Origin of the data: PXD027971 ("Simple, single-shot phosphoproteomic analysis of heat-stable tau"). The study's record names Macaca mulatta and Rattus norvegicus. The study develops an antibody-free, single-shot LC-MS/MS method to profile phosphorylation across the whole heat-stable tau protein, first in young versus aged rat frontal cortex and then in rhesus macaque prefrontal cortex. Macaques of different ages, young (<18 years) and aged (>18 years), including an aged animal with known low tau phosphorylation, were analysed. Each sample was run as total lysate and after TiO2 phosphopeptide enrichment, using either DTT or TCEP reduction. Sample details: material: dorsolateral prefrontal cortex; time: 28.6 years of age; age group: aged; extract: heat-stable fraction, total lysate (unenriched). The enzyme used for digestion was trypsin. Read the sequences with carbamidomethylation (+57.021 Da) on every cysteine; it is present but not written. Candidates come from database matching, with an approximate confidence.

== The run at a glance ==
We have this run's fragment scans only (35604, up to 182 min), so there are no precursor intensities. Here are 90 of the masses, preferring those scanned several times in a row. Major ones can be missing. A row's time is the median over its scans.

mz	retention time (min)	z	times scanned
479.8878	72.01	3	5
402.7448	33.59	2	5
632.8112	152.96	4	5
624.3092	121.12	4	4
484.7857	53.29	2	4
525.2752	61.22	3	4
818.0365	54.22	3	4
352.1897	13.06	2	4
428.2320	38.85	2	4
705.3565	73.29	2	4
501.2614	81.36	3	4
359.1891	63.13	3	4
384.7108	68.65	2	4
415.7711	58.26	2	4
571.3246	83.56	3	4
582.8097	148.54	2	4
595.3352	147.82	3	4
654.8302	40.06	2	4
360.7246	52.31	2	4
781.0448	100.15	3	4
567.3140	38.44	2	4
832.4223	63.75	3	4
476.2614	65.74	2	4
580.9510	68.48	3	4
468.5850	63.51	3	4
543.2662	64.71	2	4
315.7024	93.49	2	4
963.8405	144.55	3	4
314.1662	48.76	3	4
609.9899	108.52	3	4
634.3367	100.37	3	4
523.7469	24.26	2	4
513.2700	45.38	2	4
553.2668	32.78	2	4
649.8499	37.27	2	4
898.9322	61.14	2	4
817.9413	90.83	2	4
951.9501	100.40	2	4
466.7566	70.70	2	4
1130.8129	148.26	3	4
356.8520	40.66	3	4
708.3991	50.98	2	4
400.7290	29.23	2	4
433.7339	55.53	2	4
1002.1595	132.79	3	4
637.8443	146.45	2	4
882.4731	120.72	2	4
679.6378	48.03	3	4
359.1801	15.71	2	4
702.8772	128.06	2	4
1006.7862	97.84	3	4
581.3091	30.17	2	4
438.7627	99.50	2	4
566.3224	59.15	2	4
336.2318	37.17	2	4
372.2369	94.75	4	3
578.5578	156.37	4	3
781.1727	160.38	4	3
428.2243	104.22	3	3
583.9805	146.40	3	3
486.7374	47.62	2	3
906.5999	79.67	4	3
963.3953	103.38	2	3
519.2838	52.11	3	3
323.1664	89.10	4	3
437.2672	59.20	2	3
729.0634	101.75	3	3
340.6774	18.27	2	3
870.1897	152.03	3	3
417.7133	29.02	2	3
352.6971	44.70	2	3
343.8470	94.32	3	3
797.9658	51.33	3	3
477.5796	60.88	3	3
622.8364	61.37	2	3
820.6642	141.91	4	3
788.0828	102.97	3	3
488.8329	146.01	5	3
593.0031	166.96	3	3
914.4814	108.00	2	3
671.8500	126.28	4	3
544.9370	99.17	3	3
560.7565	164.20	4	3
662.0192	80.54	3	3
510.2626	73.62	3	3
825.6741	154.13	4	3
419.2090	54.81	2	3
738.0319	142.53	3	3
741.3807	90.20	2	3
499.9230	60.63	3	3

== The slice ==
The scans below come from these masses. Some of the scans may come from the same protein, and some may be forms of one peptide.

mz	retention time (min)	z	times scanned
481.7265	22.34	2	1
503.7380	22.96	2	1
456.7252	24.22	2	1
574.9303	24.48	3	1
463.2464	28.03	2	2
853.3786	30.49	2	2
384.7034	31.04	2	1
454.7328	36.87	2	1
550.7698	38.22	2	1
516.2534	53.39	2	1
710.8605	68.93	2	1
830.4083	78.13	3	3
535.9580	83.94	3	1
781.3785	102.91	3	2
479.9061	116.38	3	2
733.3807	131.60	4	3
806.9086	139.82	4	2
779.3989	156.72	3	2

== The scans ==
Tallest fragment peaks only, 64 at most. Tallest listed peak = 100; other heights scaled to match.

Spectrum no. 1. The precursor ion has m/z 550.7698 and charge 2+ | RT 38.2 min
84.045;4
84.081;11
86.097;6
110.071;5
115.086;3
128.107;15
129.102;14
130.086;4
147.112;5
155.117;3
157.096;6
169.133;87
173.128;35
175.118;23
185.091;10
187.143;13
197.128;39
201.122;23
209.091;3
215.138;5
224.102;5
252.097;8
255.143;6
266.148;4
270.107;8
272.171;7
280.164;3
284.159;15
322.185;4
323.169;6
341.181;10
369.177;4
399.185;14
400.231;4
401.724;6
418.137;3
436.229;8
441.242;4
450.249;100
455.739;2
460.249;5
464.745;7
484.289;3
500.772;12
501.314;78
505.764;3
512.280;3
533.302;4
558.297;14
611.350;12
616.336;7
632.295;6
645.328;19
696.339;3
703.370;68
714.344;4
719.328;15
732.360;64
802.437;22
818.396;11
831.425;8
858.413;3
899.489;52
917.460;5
First choice: N(deam)GPVSSGTGAPR
ID confidence: near certain, 98%
Annotated peaks: y1 = 175.12 | b3-H2O = 252.10 | y2-NH3 = 255.14 | b3 = 270.11 | y2 = 272.17 | y7++ = 323.17 | a4 = 341.18 | b4 = 369.18 | y4 = 400.23 | y10-H2O++ = 455.74 | y10++ = 464.75 | y6 = 558.30 | y7 = 645.33 | y8-H2O = 714.34 | y8 = 732.36 | y9 = 831.43

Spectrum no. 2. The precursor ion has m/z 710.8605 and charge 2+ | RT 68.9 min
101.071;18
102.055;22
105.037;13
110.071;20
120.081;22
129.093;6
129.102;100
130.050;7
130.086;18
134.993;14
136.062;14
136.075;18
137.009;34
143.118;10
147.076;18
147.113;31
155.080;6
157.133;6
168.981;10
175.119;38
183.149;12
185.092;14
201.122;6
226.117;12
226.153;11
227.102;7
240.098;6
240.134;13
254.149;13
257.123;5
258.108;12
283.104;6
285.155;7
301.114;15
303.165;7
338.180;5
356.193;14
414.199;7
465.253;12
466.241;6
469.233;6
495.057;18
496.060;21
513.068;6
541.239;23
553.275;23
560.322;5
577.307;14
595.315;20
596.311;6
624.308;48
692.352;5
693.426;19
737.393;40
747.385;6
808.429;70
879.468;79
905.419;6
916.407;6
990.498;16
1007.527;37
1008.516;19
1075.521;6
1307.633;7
First choice: LN(deam)GQQAALASQYR
ID confidence: very likely, 90%
Lower-ranked matches: LNGQ(deam)QAALASQYR (long shot, 10%)
Annotated peaks under the best match: immonium Q = 101.07 | immonium Y = 136.08 | y1 = 175.12 | a2 = 201.12 | N(deam)GQ internal = 301.11 | y2 = 338.18 | b4 = 414.20 | y3 = 466.24 | y4 = 553.28 | y5 = 624.31 | y6 = 737.39 | y7 = 808.43 | y8 = 879.47 | y9-NH3 = 990.50 | y9 = 1007.53 | y12 = 1307.63

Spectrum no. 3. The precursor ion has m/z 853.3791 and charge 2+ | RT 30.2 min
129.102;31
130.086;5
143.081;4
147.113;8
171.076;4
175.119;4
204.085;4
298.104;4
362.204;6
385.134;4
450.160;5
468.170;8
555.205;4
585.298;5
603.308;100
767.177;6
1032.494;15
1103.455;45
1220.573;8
First choice: (pyro)-QADSTSTGKEDPGSSQK
ID confidence: very likely, 90%
Annotated peaks: y1-H2O = 129.10 | y1-NH3 = 130.09 | y1 = 147.11 | b3 = 298.10 | y3 = 362.20 | b4 = 385.13 | b5-H2O = 468.17 | b6-H2O = 555.21 | y6-H2O = 585.30 | y6 = 603.31 | y10 = 1032.49 | b11 = 1103.46 | y12 = 1220.57

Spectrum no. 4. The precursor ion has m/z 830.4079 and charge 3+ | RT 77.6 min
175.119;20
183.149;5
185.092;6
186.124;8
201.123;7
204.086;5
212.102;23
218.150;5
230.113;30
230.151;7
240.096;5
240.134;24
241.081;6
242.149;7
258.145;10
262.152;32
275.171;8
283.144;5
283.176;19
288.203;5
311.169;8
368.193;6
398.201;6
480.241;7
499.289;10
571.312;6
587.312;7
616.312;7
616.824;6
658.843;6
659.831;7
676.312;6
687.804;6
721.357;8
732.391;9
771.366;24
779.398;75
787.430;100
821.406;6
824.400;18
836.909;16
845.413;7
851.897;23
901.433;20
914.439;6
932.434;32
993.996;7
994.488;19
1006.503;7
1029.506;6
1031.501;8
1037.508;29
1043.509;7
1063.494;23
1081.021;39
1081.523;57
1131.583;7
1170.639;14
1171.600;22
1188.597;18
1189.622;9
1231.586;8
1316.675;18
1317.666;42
First choice: AGTVSSGKEDPVSSREDPISVESR
ID confidence: very likely, 90%
Annotated peaks: y1 = 175.12 | GK internal = 186.12 | TV internal = 201.12 | b3-H2O = 212.10 | b3 = 230.11 | KE-CO internal = 230.15 | KE-H2O internal = 240.13 | KE internal = 258.15 | y2 = 262.15 | b4-H2O = 311.17 | b5-H2O = 398.20 | b15-NH3++ = 721.36 | y14++ = 779.40 | y7 = 787.43 | prec-H2O+++ = 824.40 | y15++ = 836.91 | b17++ = 851.90 | y16++ = 901.43 | b10 = 932.43 | y18++ = 994.00 | y9 = 1031.50 | y19++ = 1037.51 | y20++ = 1081.02 | y20++ isotope = 1081.52

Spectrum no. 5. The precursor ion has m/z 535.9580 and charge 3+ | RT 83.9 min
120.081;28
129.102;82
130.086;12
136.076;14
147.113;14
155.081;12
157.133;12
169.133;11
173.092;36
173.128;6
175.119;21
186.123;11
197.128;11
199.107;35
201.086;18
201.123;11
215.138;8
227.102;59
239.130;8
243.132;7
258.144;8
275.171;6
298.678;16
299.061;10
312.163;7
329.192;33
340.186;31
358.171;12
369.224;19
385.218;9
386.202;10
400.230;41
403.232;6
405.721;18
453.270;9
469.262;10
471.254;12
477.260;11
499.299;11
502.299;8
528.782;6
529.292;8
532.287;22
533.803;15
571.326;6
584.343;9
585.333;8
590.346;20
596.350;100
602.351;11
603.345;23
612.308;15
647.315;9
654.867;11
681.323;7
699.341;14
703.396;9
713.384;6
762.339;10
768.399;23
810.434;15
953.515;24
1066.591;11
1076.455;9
First choice: AEPEILGKGDPVAPGR
ID confidence: near certain, 99%
Annotated peaks: a2 = 173.09 | y1 = 175.12 | b2 = 201.09 | y6++ = 298.68 | y3-NH3 = 312.16 | y3 = 329.19 | PEI internal = 340.19 | GKGD internal = 358.17 | y4 = 400.23 | PEIL internal = 453.27 | y14+++ = 469.26 | y10++ = 477.26 | y5 = 499.30 | y11++ = 533.80 | y12++ = 590.35 | y6 = 596.35 | y13++ = 654.87 | y14++ = 703.40 | y8 = 768.40 | y10 = 953.52 | y11 = 1066.59

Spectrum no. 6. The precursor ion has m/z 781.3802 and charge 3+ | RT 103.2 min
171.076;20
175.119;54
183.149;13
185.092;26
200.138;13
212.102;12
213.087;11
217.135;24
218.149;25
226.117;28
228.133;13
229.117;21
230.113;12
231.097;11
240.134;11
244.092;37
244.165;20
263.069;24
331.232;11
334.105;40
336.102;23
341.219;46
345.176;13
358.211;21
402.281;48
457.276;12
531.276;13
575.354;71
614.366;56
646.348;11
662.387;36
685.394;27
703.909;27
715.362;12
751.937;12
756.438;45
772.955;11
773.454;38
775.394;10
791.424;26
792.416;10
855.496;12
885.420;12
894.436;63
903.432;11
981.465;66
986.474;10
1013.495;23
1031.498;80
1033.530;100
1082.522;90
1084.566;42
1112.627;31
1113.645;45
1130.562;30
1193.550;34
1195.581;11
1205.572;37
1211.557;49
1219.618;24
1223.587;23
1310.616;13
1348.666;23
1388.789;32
First choice: unidentified

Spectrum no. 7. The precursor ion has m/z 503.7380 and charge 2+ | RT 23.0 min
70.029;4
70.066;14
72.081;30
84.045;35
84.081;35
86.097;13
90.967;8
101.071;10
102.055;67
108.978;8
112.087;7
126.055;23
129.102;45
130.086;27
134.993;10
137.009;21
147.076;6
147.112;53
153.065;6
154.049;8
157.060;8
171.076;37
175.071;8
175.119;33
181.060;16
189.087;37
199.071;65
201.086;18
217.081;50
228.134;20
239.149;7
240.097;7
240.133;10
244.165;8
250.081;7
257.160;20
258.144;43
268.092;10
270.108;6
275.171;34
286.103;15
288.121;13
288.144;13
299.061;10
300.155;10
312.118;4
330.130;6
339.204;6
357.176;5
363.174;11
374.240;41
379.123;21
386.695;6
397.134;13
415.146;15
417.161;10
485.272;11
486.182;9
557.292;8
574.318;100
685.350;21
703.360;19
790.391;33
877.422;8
First choice: ESSEAEVQK
ID confidence: near certain, 99%
Annotated peaks: immonium V = 72.08 | immonium E-H2O = 84.05 | immonium K-NH3 = 84.08 | immonium Q = 101.07 | a1 = 102.06 | y1-H2O = 129.10 | y1-NH3 = 130.09 | SS-CO internal = 147.08 | y1 = 147.11 | SS-H2O internal = 157.06 | SS internal = 175.07 | a2 = 189.09 | b2-H2O = 199.07 | EA internal = 201.09 | b2 = 217.08 | VQ internal = 228.13 | y2-H2O = 257.16 | y2-NH3 = 258.14 | y2 = 275.17 | b3-H2O = 286.10 | AEV internal = 300.16 | EAE-H2O internal = 312.12 | EAE internal = 330.13 | EVQ internal = 357.18 | y3 = 374.24 | y7-H2O++ = 386.70 | b4-H2O = 415.15 | SEAE internal = 417.16 | y4-H2O = 485.27 | b5-H2O = 486.18 | y5-NH3 = 557.29 | y5 = 574.32 | y6-H2O = 685.35 | y6 = 703.36 | y7 = 790.39 | y8 = 877.42

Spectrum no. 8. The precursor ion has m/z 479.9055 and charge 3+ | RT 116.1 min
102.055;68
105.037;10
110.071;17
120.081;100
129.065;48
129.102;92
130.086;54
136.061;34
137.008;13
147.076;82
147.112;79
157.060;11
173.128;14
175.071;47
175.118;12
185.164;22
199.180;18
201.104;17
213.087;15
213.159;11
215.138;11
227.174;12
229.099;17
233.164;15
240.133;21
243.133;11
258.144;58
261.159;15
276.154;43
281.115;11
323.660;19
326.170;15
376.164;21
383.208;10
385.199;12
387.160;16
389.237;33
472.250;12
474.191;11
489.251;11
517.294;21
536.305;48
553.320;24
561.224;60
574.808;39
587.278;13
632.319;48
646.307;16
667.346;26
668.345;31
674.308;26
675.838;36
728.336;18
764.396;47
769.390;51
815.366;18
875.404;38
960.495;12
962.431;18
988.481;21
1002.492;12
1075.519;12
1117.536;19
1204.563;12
First choice: SSDDRIPMFLEK
ID confidence: near certain, 99%
Annotated peaks: immonium E = 102.06 | immonium F = 120.08 | y1-H2O = 129.10 | y1-NH3 = 130.09 | a2 = 147.08 | y1 = 147.11 | b2-H2O = 157.06 | b2 = 175.07 | PM-CO internal = 201.10 | LE-CO internal = 215.14 | PM internal = 229.10 | FL-CO internal = 233.16 | LE internal = 243.13 | y2-H2O = 258.14 | FL internal = 261.16 | y2 = 276.15 | b5++ = 281.12 | DDR internal = 387.16 | y3 = 389.24 | SDDR internal = 474.19 | IPMF internal = 489.25 | y8++ = 517.29 | y4 = 536.31 | b5 = 561.22 | y9++ = 574.81 | y10++ = 632.32 | b11++ = 646.31 | y5 = 667.35 | b6 = 674.31 | y11++ = 675.84 | y6 = 764.40

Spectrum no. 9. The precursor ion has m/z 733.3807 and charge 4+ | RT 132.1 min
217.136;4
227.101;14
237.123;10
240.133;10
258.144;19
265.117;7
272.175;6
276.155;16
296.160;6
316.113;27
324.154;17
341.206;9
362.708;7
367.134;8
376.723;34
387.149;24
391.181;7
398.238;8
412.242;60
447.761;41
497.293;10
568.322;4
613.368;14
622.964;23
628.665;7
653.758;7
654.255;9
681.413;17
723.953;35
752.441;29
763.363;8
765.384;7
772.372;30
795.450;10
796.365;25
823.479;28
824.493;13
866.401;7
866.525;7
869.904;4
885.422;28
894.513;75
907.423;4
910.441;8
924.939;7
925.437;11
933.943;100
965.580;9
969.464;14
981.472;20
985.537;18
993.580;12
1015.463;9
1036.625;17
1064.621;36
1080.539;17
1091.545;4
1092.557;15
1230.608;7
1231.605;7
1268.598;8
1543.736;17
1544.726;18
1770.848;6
First choice: VRPGSALAAAVAPPEPSEPVRDVSWDEK
ID confidence: very likely, 90%
Annotated peaks: PE internal = 227.10 | y2-H2O = 258.14 | y2 = 276.16 | PPE internal = 324.15 | b7++ = 341.21 | b8++ = 376.72 | y3 = 391.18 | b9++ = 412.24 | b10++ = 447.76 | b11++ = 497.29 | b6 = 568.32 | y16+++ = 622.96 | b8 = 752.44 | y6 = 763.36 | y13++ = 772.37 | b9 = 823.48 | a10 = 866.53 | y15++ = 885.42 | b10 = 894.51 | y16-H2O++ = 924.94 | y16-NH3++ = 925.44 | y16++ = 933.94 | y17++ = 969.46 | b11 = 993.58 | a12 = 1036.63 | b12 = 1064.62 | y10 = 1230.61 | y10 isotope = 1231.61 | y13 = 1543.74 | y13 isotope = 1544.73

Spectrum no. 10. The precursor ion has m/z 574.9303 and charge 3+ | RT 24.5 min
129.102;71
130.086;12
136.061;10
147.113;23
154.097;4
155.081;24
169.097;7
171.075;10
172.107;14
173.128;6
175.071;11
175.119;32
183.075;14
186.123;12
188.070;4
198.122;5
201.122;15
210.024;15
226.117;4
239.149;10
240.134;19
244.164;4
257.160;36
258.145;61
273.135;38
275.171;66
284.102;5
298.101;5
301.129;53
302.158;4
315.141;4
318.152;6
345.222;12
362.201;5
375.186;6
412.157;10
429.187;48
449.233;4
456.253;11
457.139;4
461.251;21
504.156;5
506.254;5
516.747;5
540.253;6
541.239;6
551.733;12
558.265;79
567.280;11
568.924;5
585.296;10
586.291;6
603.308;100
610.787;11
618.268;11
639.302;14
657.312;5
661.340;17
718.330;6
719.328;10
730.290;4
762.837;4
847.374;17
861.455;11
Against scan 3, this peptide measures about 17.03 Da heavier. The peaks in common include scan 3's y1, y3 and y6.
First choice: QADSTSTGKEDPGSSQK
ID confidence: near certain, 99%
Annotated peaks: y1-H2O = 129.10 | y1-NH3 = 130.09 | y1 = 147.11 | PG internal = 155.08 | a2 = 172.11 | SS internal = 175.07 | b2-NH3 = 183.08 | GK internal = 186.12 | y2-H2O = 257.16 | y2-NH3 = 258.15 | y2 = 275.17 | b3-NH3 = 298.10 | y6++ = 302.16 | y3 = 362.20 | y4 = 449.23 | y5 = 506.25 | y10++ = 516.75 | b11-H2O++ = 551.73 | y11-H2O++ = 558.27 | y11++ = 567.28 | prec-H2O+++ = 568.92 | y6-H2O = 585.30 | y6 = 603.31 | y12++ = 610.79 | y7 = 718.33 | b8-H2O = 730.29 | y8 = 847.37

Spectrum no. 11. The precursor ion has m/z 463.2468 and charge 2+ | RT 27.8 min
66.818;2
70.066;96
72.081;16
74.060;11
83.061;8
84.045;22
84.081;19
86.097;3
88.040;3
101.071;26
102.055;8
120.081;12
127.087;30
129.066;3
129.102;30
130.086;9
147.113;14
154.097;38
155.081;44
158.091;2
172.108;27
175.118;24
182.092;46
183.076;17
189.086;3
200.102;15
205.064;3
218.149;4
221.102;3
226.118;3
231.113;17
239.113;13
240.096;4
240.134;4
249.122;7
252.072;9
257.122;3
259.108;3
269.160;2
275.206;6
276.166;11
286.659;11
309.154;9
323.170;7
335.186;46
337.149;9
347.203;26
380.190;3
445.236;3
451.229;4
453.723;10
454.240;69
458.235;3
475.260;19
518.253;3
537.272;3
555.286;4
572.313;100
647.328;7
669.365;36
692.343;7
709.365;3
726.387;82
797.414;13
First choice: QAGPPQATR
ID confidence: near certain, 99%
Annotated peaks: immonium P = 70.07 | immonium T = 74.06 | immonium Q-NH3 = 84.05 | a1 = 101.07 | GP-CO internal = 127.09 | AG internal = 129.07 | GP internal = 155.08 | y1-NH3 = 158.09 | a2 = 172.11 | y1 = 175.12 | b2-H2O = 182.09 | b2-NH3 = 183.08 | b2 = 200.10 | PQ internal = 226.12 | b3-H2O = 239.11 | b3-NH3 = 240.10 | b3 = 257.12 | y2 = 276.17 | y5++ = 286.66 | PPQ internal = 323.17 | y6++ = 335.19 | b4-NH3 = 337.15 | y3 = 347.20 | GPPQ internal = 380.19 | b5 = 451.23 | prec-H2O++ = 454.24 | y4-NH3 = 458.24 | y4 = 475.26 | y5-NH3 = 555.29 | y5 = 572.31 | y6 = 669.37 | y7-NH3 = 709.37 | y7 = 726.39

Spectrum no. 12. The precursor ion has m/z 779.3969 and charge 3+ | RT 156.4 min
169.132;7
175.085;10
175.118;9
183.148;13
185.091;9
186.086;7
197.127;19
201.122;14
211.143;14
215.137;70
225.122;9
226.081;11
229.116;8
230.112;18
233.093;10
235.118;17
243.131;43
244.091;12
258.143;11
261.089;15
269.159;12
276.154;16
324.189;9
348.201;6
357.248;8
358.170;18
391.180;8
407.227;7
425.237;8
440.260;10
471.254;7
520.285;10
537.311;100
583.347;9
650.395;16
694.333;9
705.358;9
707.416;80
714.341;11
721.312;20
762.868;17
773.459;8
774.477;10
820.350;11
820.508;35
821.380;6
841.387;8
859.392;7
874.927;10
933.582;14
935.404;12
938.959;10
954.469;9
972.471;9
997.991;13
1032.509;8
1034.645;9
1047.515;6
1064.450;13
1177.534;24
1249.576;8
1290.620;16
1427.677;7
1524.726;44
First choice: ELVTQQLPHLLEDVGCLDEK
ID confidence: near certain, 99%
Annotated peaks: a2 = 215.14 | b2-H2O = 225.12 | b2 = 243.13 | y2-H2O = 258.14 | y2 = 276.15 | b3-H2O = 324.19 | LPH internal = 348.20 | TQQ internal = 358.17 | y3 = 391.18 | b4-H2O = 425.24 | TQQL internal = 471.25 | y12++ = 714.34 | y6 = 721.31 | y13++ = 762.87 | y15-NH3++ = 874.93 | y8 = 935.40 | y16-NH3++ = 938.96 | y17++ = 997.99 | y18++ = 1047.52 | y9 = 1064.45 | y10 = 1177.53 | y11 = 1290.62 | y12 = 1427.68 | y13 = 1524.73
Further peaks fit a co-eluting peptide: EMAGDNKLLGQFTLIGIPPAPR (3+), giving y1 = 175.12 | b2 = 261.09 | y4 = 440.26 | y5 = 537.31 | y6 = 650.40 | y7 = 707.42 | b8 = 859.39 | y9 = 933.58 | b9 = 972.47

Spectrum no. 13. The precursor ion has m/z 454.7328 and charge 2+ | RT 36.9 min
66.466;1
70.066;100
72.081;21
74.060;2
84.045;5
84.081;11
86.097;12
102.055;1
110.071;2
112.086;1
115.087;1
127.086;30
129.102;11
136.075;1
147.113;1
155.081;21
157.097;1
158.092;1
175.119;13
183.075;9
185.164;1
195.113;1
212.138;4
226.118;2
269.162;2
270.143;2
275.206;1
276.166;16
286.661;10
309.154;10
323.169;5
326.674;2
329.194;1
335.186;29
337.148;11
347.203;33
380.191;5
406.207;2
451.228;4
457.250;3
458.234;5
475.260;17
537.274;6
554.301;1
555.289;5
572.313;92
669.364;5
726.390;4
Compared with scan 11, the neutral mass is about 17.03 Da lighter. Recurring here: scan 11's y2, y3, y4, y5, y5++, y6, y6++ and y7. Shifted by that mass: scan 11's b2 to 183.08.
First choice: (pyro)-QAGPPQATR
ID confidence: near certain, 99%
Annotated peaks: immonium P = 70.07 | immonium T = 74.06 | a1 = 84.05 | immonium R-NH3 = 112.09 | a2 = 155.08 | y1-NH3 = 158.09 | y1 = 175.12 | b2 = 183.08 | PP internal = 195.11 | PQ internal = 226.12 | y2 = 276.17 | y5++ = 286.66 | a4 = 309.15 | PPQ internal = 323.17 | y6-NH3++ = 326.67 | y3-H2O = 329.19 | y6++ = 335.19 | b4 = 337.15 | y3 = 347.20 | GPPQ internal = 380.19 | y4-H2O = 457.25 | y4-NH3 = 458.23 | y4 = 475.26 | y5-H2O = 554.30 | y5-NH3 = 555.29 | y5 = 572.31 | y6 = 669.36 | y7 = 726.39

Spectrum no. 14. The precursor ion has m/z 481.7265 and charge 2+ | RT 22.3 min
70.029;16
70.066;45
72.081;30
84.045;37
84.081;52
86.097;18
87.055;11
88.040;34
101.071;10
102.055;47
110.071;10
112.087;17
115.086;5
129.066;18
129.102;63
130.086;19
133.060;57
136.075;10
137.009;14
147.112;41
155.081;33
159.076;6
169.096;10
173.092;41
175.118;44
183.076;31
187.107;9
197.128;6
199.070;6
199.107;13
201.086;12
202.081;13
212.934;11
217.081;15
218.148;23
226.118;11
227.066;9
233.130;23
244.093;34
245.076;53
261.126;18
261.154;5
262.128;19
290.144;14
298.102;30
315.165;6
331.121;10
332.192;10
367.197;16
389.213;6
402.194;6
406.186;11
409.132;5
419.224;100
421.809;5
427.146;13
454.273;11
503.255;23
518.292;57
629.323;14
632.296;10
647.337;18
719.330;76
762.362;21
First choice: EADEVSNAK
ID confidence: near certain, 99%
Annotated peaks: immonium V = 72.08 | immonium E-H2O = 84.05 | immonium K-NH3 = 84.08 | immonium N = 87.06 | immonium D = 88.04 | a1 = 102.06 | y1-H2O = 129.10 | y1-NH3 = 130.09 | y1 = 147.11 | a2 = 173.09 | b2-H2O = 183.08 | b2 = 201.09 | y2 = 218.15 | b3-H2O = 298.10 | y3-NH3 = 315.17 | y3 = 332.19 | y4-NH3 = 402.19 | y4 = 419.22 | b4-H2O = 427.15 | y5 = 518.29 | y6-H2O = 629.32 | y6 = 647.34 | y7 = 762.36

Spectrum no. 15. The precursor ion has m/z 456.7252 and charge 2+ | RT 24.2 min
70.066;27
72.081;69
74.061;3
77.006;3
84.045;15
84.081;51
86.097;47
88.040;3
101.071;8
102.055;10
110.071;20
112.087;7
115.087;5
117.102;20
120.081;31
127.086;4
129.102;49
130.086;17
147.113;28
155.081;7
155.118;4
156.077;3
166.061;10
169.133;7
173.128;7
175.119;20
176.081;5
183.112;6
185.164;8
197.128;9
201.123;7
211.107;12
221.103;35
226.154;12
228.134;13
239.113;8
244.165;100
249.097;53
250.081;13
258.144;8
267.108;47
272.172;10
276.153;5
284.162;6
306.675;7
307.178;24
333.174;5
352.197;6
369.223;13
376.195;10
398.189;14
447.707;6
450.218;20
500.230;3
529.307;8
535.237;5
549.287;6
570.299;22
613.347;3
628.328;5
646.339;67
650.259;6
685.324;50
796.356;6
First choice: EHPVSSEK
ID confidence: near certain, 99%
Annotated peaks: immonium P = 70.07 | immonium V = 72.08 | immonium E-H2O = 84.05 | immonium K-NH3 = 84.08 | a1 = 102.06 | immonium H = 110.07 | y1-H2O = 129.10 | y1-NH3 = 130.09 | y1 = 147.11 | a2 = 239.11 | b2-H2O = 249.10 | y2-H2O = 258.14 | b2 = 267.11 | y2 = 276.15 | PVS internal = 284.16 | y4 = 450.22 | PVSSE internal = 500.23 | y5 = 549.29 | y6-H2O = 628.33 | y6 = 646.34

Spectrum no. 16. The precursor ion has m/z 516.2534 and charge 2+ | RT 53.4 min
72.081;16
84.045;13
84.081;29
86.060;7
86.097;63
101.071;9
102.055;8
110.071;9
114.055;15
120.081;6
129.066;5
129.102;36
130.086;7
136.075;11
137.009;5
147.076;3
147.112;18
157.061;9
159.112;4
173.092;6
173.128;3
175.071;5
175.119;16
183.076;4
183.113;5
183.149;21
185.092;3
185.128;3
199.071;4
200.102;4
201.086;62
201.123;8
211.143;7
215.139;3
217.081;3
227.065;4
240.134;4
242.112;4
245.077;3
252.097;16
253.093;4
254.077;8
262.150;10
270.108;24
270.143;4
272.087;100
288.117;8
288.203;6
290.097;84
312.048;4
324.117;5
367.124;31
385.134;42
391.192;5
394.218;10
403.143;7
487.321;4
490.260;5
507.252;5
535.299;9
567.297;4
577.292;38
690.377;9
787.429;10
Compared with scan 4, the neutral mass is about 1457.71 Da lighter. The peaks in common include scan 4's y1, y2 and y7.
First choice: EDPISVESR
ID confidence: near certain, 99%
Annotated peaks: immonium V = 72.08 | immonium E-H2O = 84.05 | immonium L/I = 86.10 | a1 = 102.06 | y1 = 175.12 | a2 = 217.08 | b2-H2O = 227.07 | b2 = 245.08 | y2 = 262.15 | b3-H2O = 324.12 | y3 = 391.19 | y7++ = 394.22 | y4 = 490.26 | prec-H2O++ = 507.25 | y5 = 577.29 | y6 = 690.38 | y7 = 787.43

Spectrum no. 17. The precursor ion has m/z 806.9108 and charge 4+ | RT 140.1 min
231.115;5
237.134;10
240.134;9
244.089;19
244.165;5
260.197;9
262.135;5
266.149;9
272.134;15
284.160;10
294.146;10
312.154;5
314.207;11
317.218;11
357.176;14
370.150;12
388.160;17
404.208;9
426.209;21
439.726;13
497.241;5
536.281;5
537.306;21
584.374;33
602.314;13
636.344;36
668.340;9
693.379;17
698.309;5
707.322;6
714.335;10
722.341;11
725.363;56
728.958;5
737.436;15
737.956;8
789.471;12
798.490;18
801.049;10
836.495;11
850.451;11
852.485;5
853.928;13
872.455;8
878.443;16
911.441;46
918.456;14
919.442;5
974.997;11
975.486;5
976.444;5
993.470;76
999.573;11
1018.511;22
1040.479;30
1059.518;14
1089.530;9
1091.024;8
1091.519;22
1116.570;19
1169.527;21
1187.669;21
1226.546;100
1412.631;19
First choice: RDPGPLGNADPVSLESMDSVSTGKTEPGLLGK
ID confidence: near certain, 99%
Annotated peaks: y5++ = 244.17 | b5++ = 262.14 | PVS-H2O internal = 266.15 | b2 = 272.13 | PVS internal = 284.16 | DPV internal = 312.15 | y3 = 317.22 | b8++ = 404.21 | b4 = 426.21 | b9++ = 439.73 | b10++ = 497.24 | PGPLGN internal = 536.28 | y6 = 584.37 | b6 = 636.34 | a9 = 850.45 | y17++ = 853.93 | b9 = 878.44 | y18++ = 918.46 | y19++ = 975.00 | b10-NH3 = 976.44 | b10 = 993.47 | y10 = 999.57 | y20++ = 1018.51 | y21-NH3++ = 1059.52 | y22++ = 1116.57 | y12 = 1187.67

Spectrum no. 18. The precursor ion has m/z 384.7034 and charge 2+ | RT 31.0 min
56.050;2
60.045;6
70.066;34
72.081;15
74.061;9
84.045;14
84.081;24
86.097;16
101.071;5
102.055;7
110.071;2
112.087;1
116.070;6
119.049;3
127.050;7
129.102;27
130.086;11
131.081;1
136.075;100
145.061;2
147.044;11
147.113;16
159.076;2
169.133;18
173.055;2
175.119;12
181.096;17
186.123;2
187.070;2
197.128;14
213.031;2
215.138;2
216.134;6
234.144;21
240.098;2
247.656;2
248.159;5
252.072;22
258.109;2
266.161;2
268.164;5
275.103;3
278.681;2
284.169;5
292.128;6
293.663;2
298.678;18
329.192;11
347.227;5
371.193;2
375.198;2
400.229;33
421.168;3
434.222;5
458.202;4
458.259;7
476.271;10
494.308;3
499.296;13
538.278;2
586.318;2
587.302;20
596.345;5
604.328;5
Compared with scan 5, the neutral mass is about 837.46 Da lighter. Recurring here: that scan's y1, y3, y4, y5, y6 and y6++.
First choice: GDPVAPGR
ID confidence: likely, 75%
Lower-ranked matches: another sequence or form (long shot, 25%)
Annotated peaks: immonium P = 70.07 | immonium V = 72.08 | immonium R-NH3 = 112.09 | a2 = 145.06 | b2 = 173.06 | y1 = 175.12 | PVA internal = 268.16 | y6++ = 298.68 | y3 = 329.19 | y4 = 400.23 | y5 = 499.30 | y6 = 596.35

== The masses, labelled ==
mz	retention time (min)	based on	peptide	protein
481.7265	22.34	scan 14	EADEVSNAK	BAT2 N-terminal domain-containing protein (G7MFB9)
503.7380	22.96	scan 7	ESSEAEVQK	BAT2 N-terminal domain-containing protein (G7MFB9)
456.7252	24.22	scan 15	EHPVSSEK	GPRIN1
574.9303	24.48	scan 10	QADSTSTGKEDPGSSQK	GPRIN1
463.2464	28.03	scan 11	QAGPPQATR	SYN1
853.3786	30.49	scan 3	(pyro)-QADSTSTGKEDPGSSQK	GPRIN1
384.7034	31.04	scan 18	GDPVAPGR (uncertain)	GPRIN1, if the peptide is right
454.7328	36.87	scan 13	(pyro)-QAGPPQATR	SYN1
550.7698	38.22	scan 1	N(deam)GPVSSGTGAPR	GPRIN1
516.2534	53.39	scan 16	EDPISVESR	GPRIN1
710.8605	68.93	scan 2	LN(deam)GQQAALASQYR (site uncertain)	BAT2 N-terminal domain-containing protein (G7MFB9)
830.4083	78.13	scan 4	AGTVSSGKEDPVSSREDPISVESR	GPRIN1
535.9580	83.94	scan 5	AEPEILGKGDPVAPGR	GPRIN1
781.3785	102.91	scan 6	unknown	-
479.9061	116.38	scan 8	SSDDRIPMFLEK	GPRIN1
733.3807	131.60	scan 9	VRPGSALAAAVAPPEPSEPVRDVSWDEK	GPRIN1
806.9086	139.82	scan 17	RDPGPLGNADPVSLESMDSVSTGKTEPGLLGK	GPRIN1
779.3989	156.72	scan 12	ELVTQQLPHLLEDVGCLDEK	S100A13

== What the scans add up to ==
- Scans 1, 3, 4, 5, 8, 9, 10, 15, 16 and 17: 9 peptides of G protein regulated inducer of neurite outgrowth 1 (GPRIN1, F6Z5B6). These scans cover residues 90-101, 109-125, 134-149, 214-221, 238-269, 278-289, 397-420 and 845-872 of its 962 residues. Scan 18 may belong here too.
- Scans 2, 7 and 14: 3 peptides of BAT2 N-terminal domain-containing protein (EGK_01965, G7MFB9). These scans cover residues 232-244, 368-376 and 865-873 of its 2895 residues.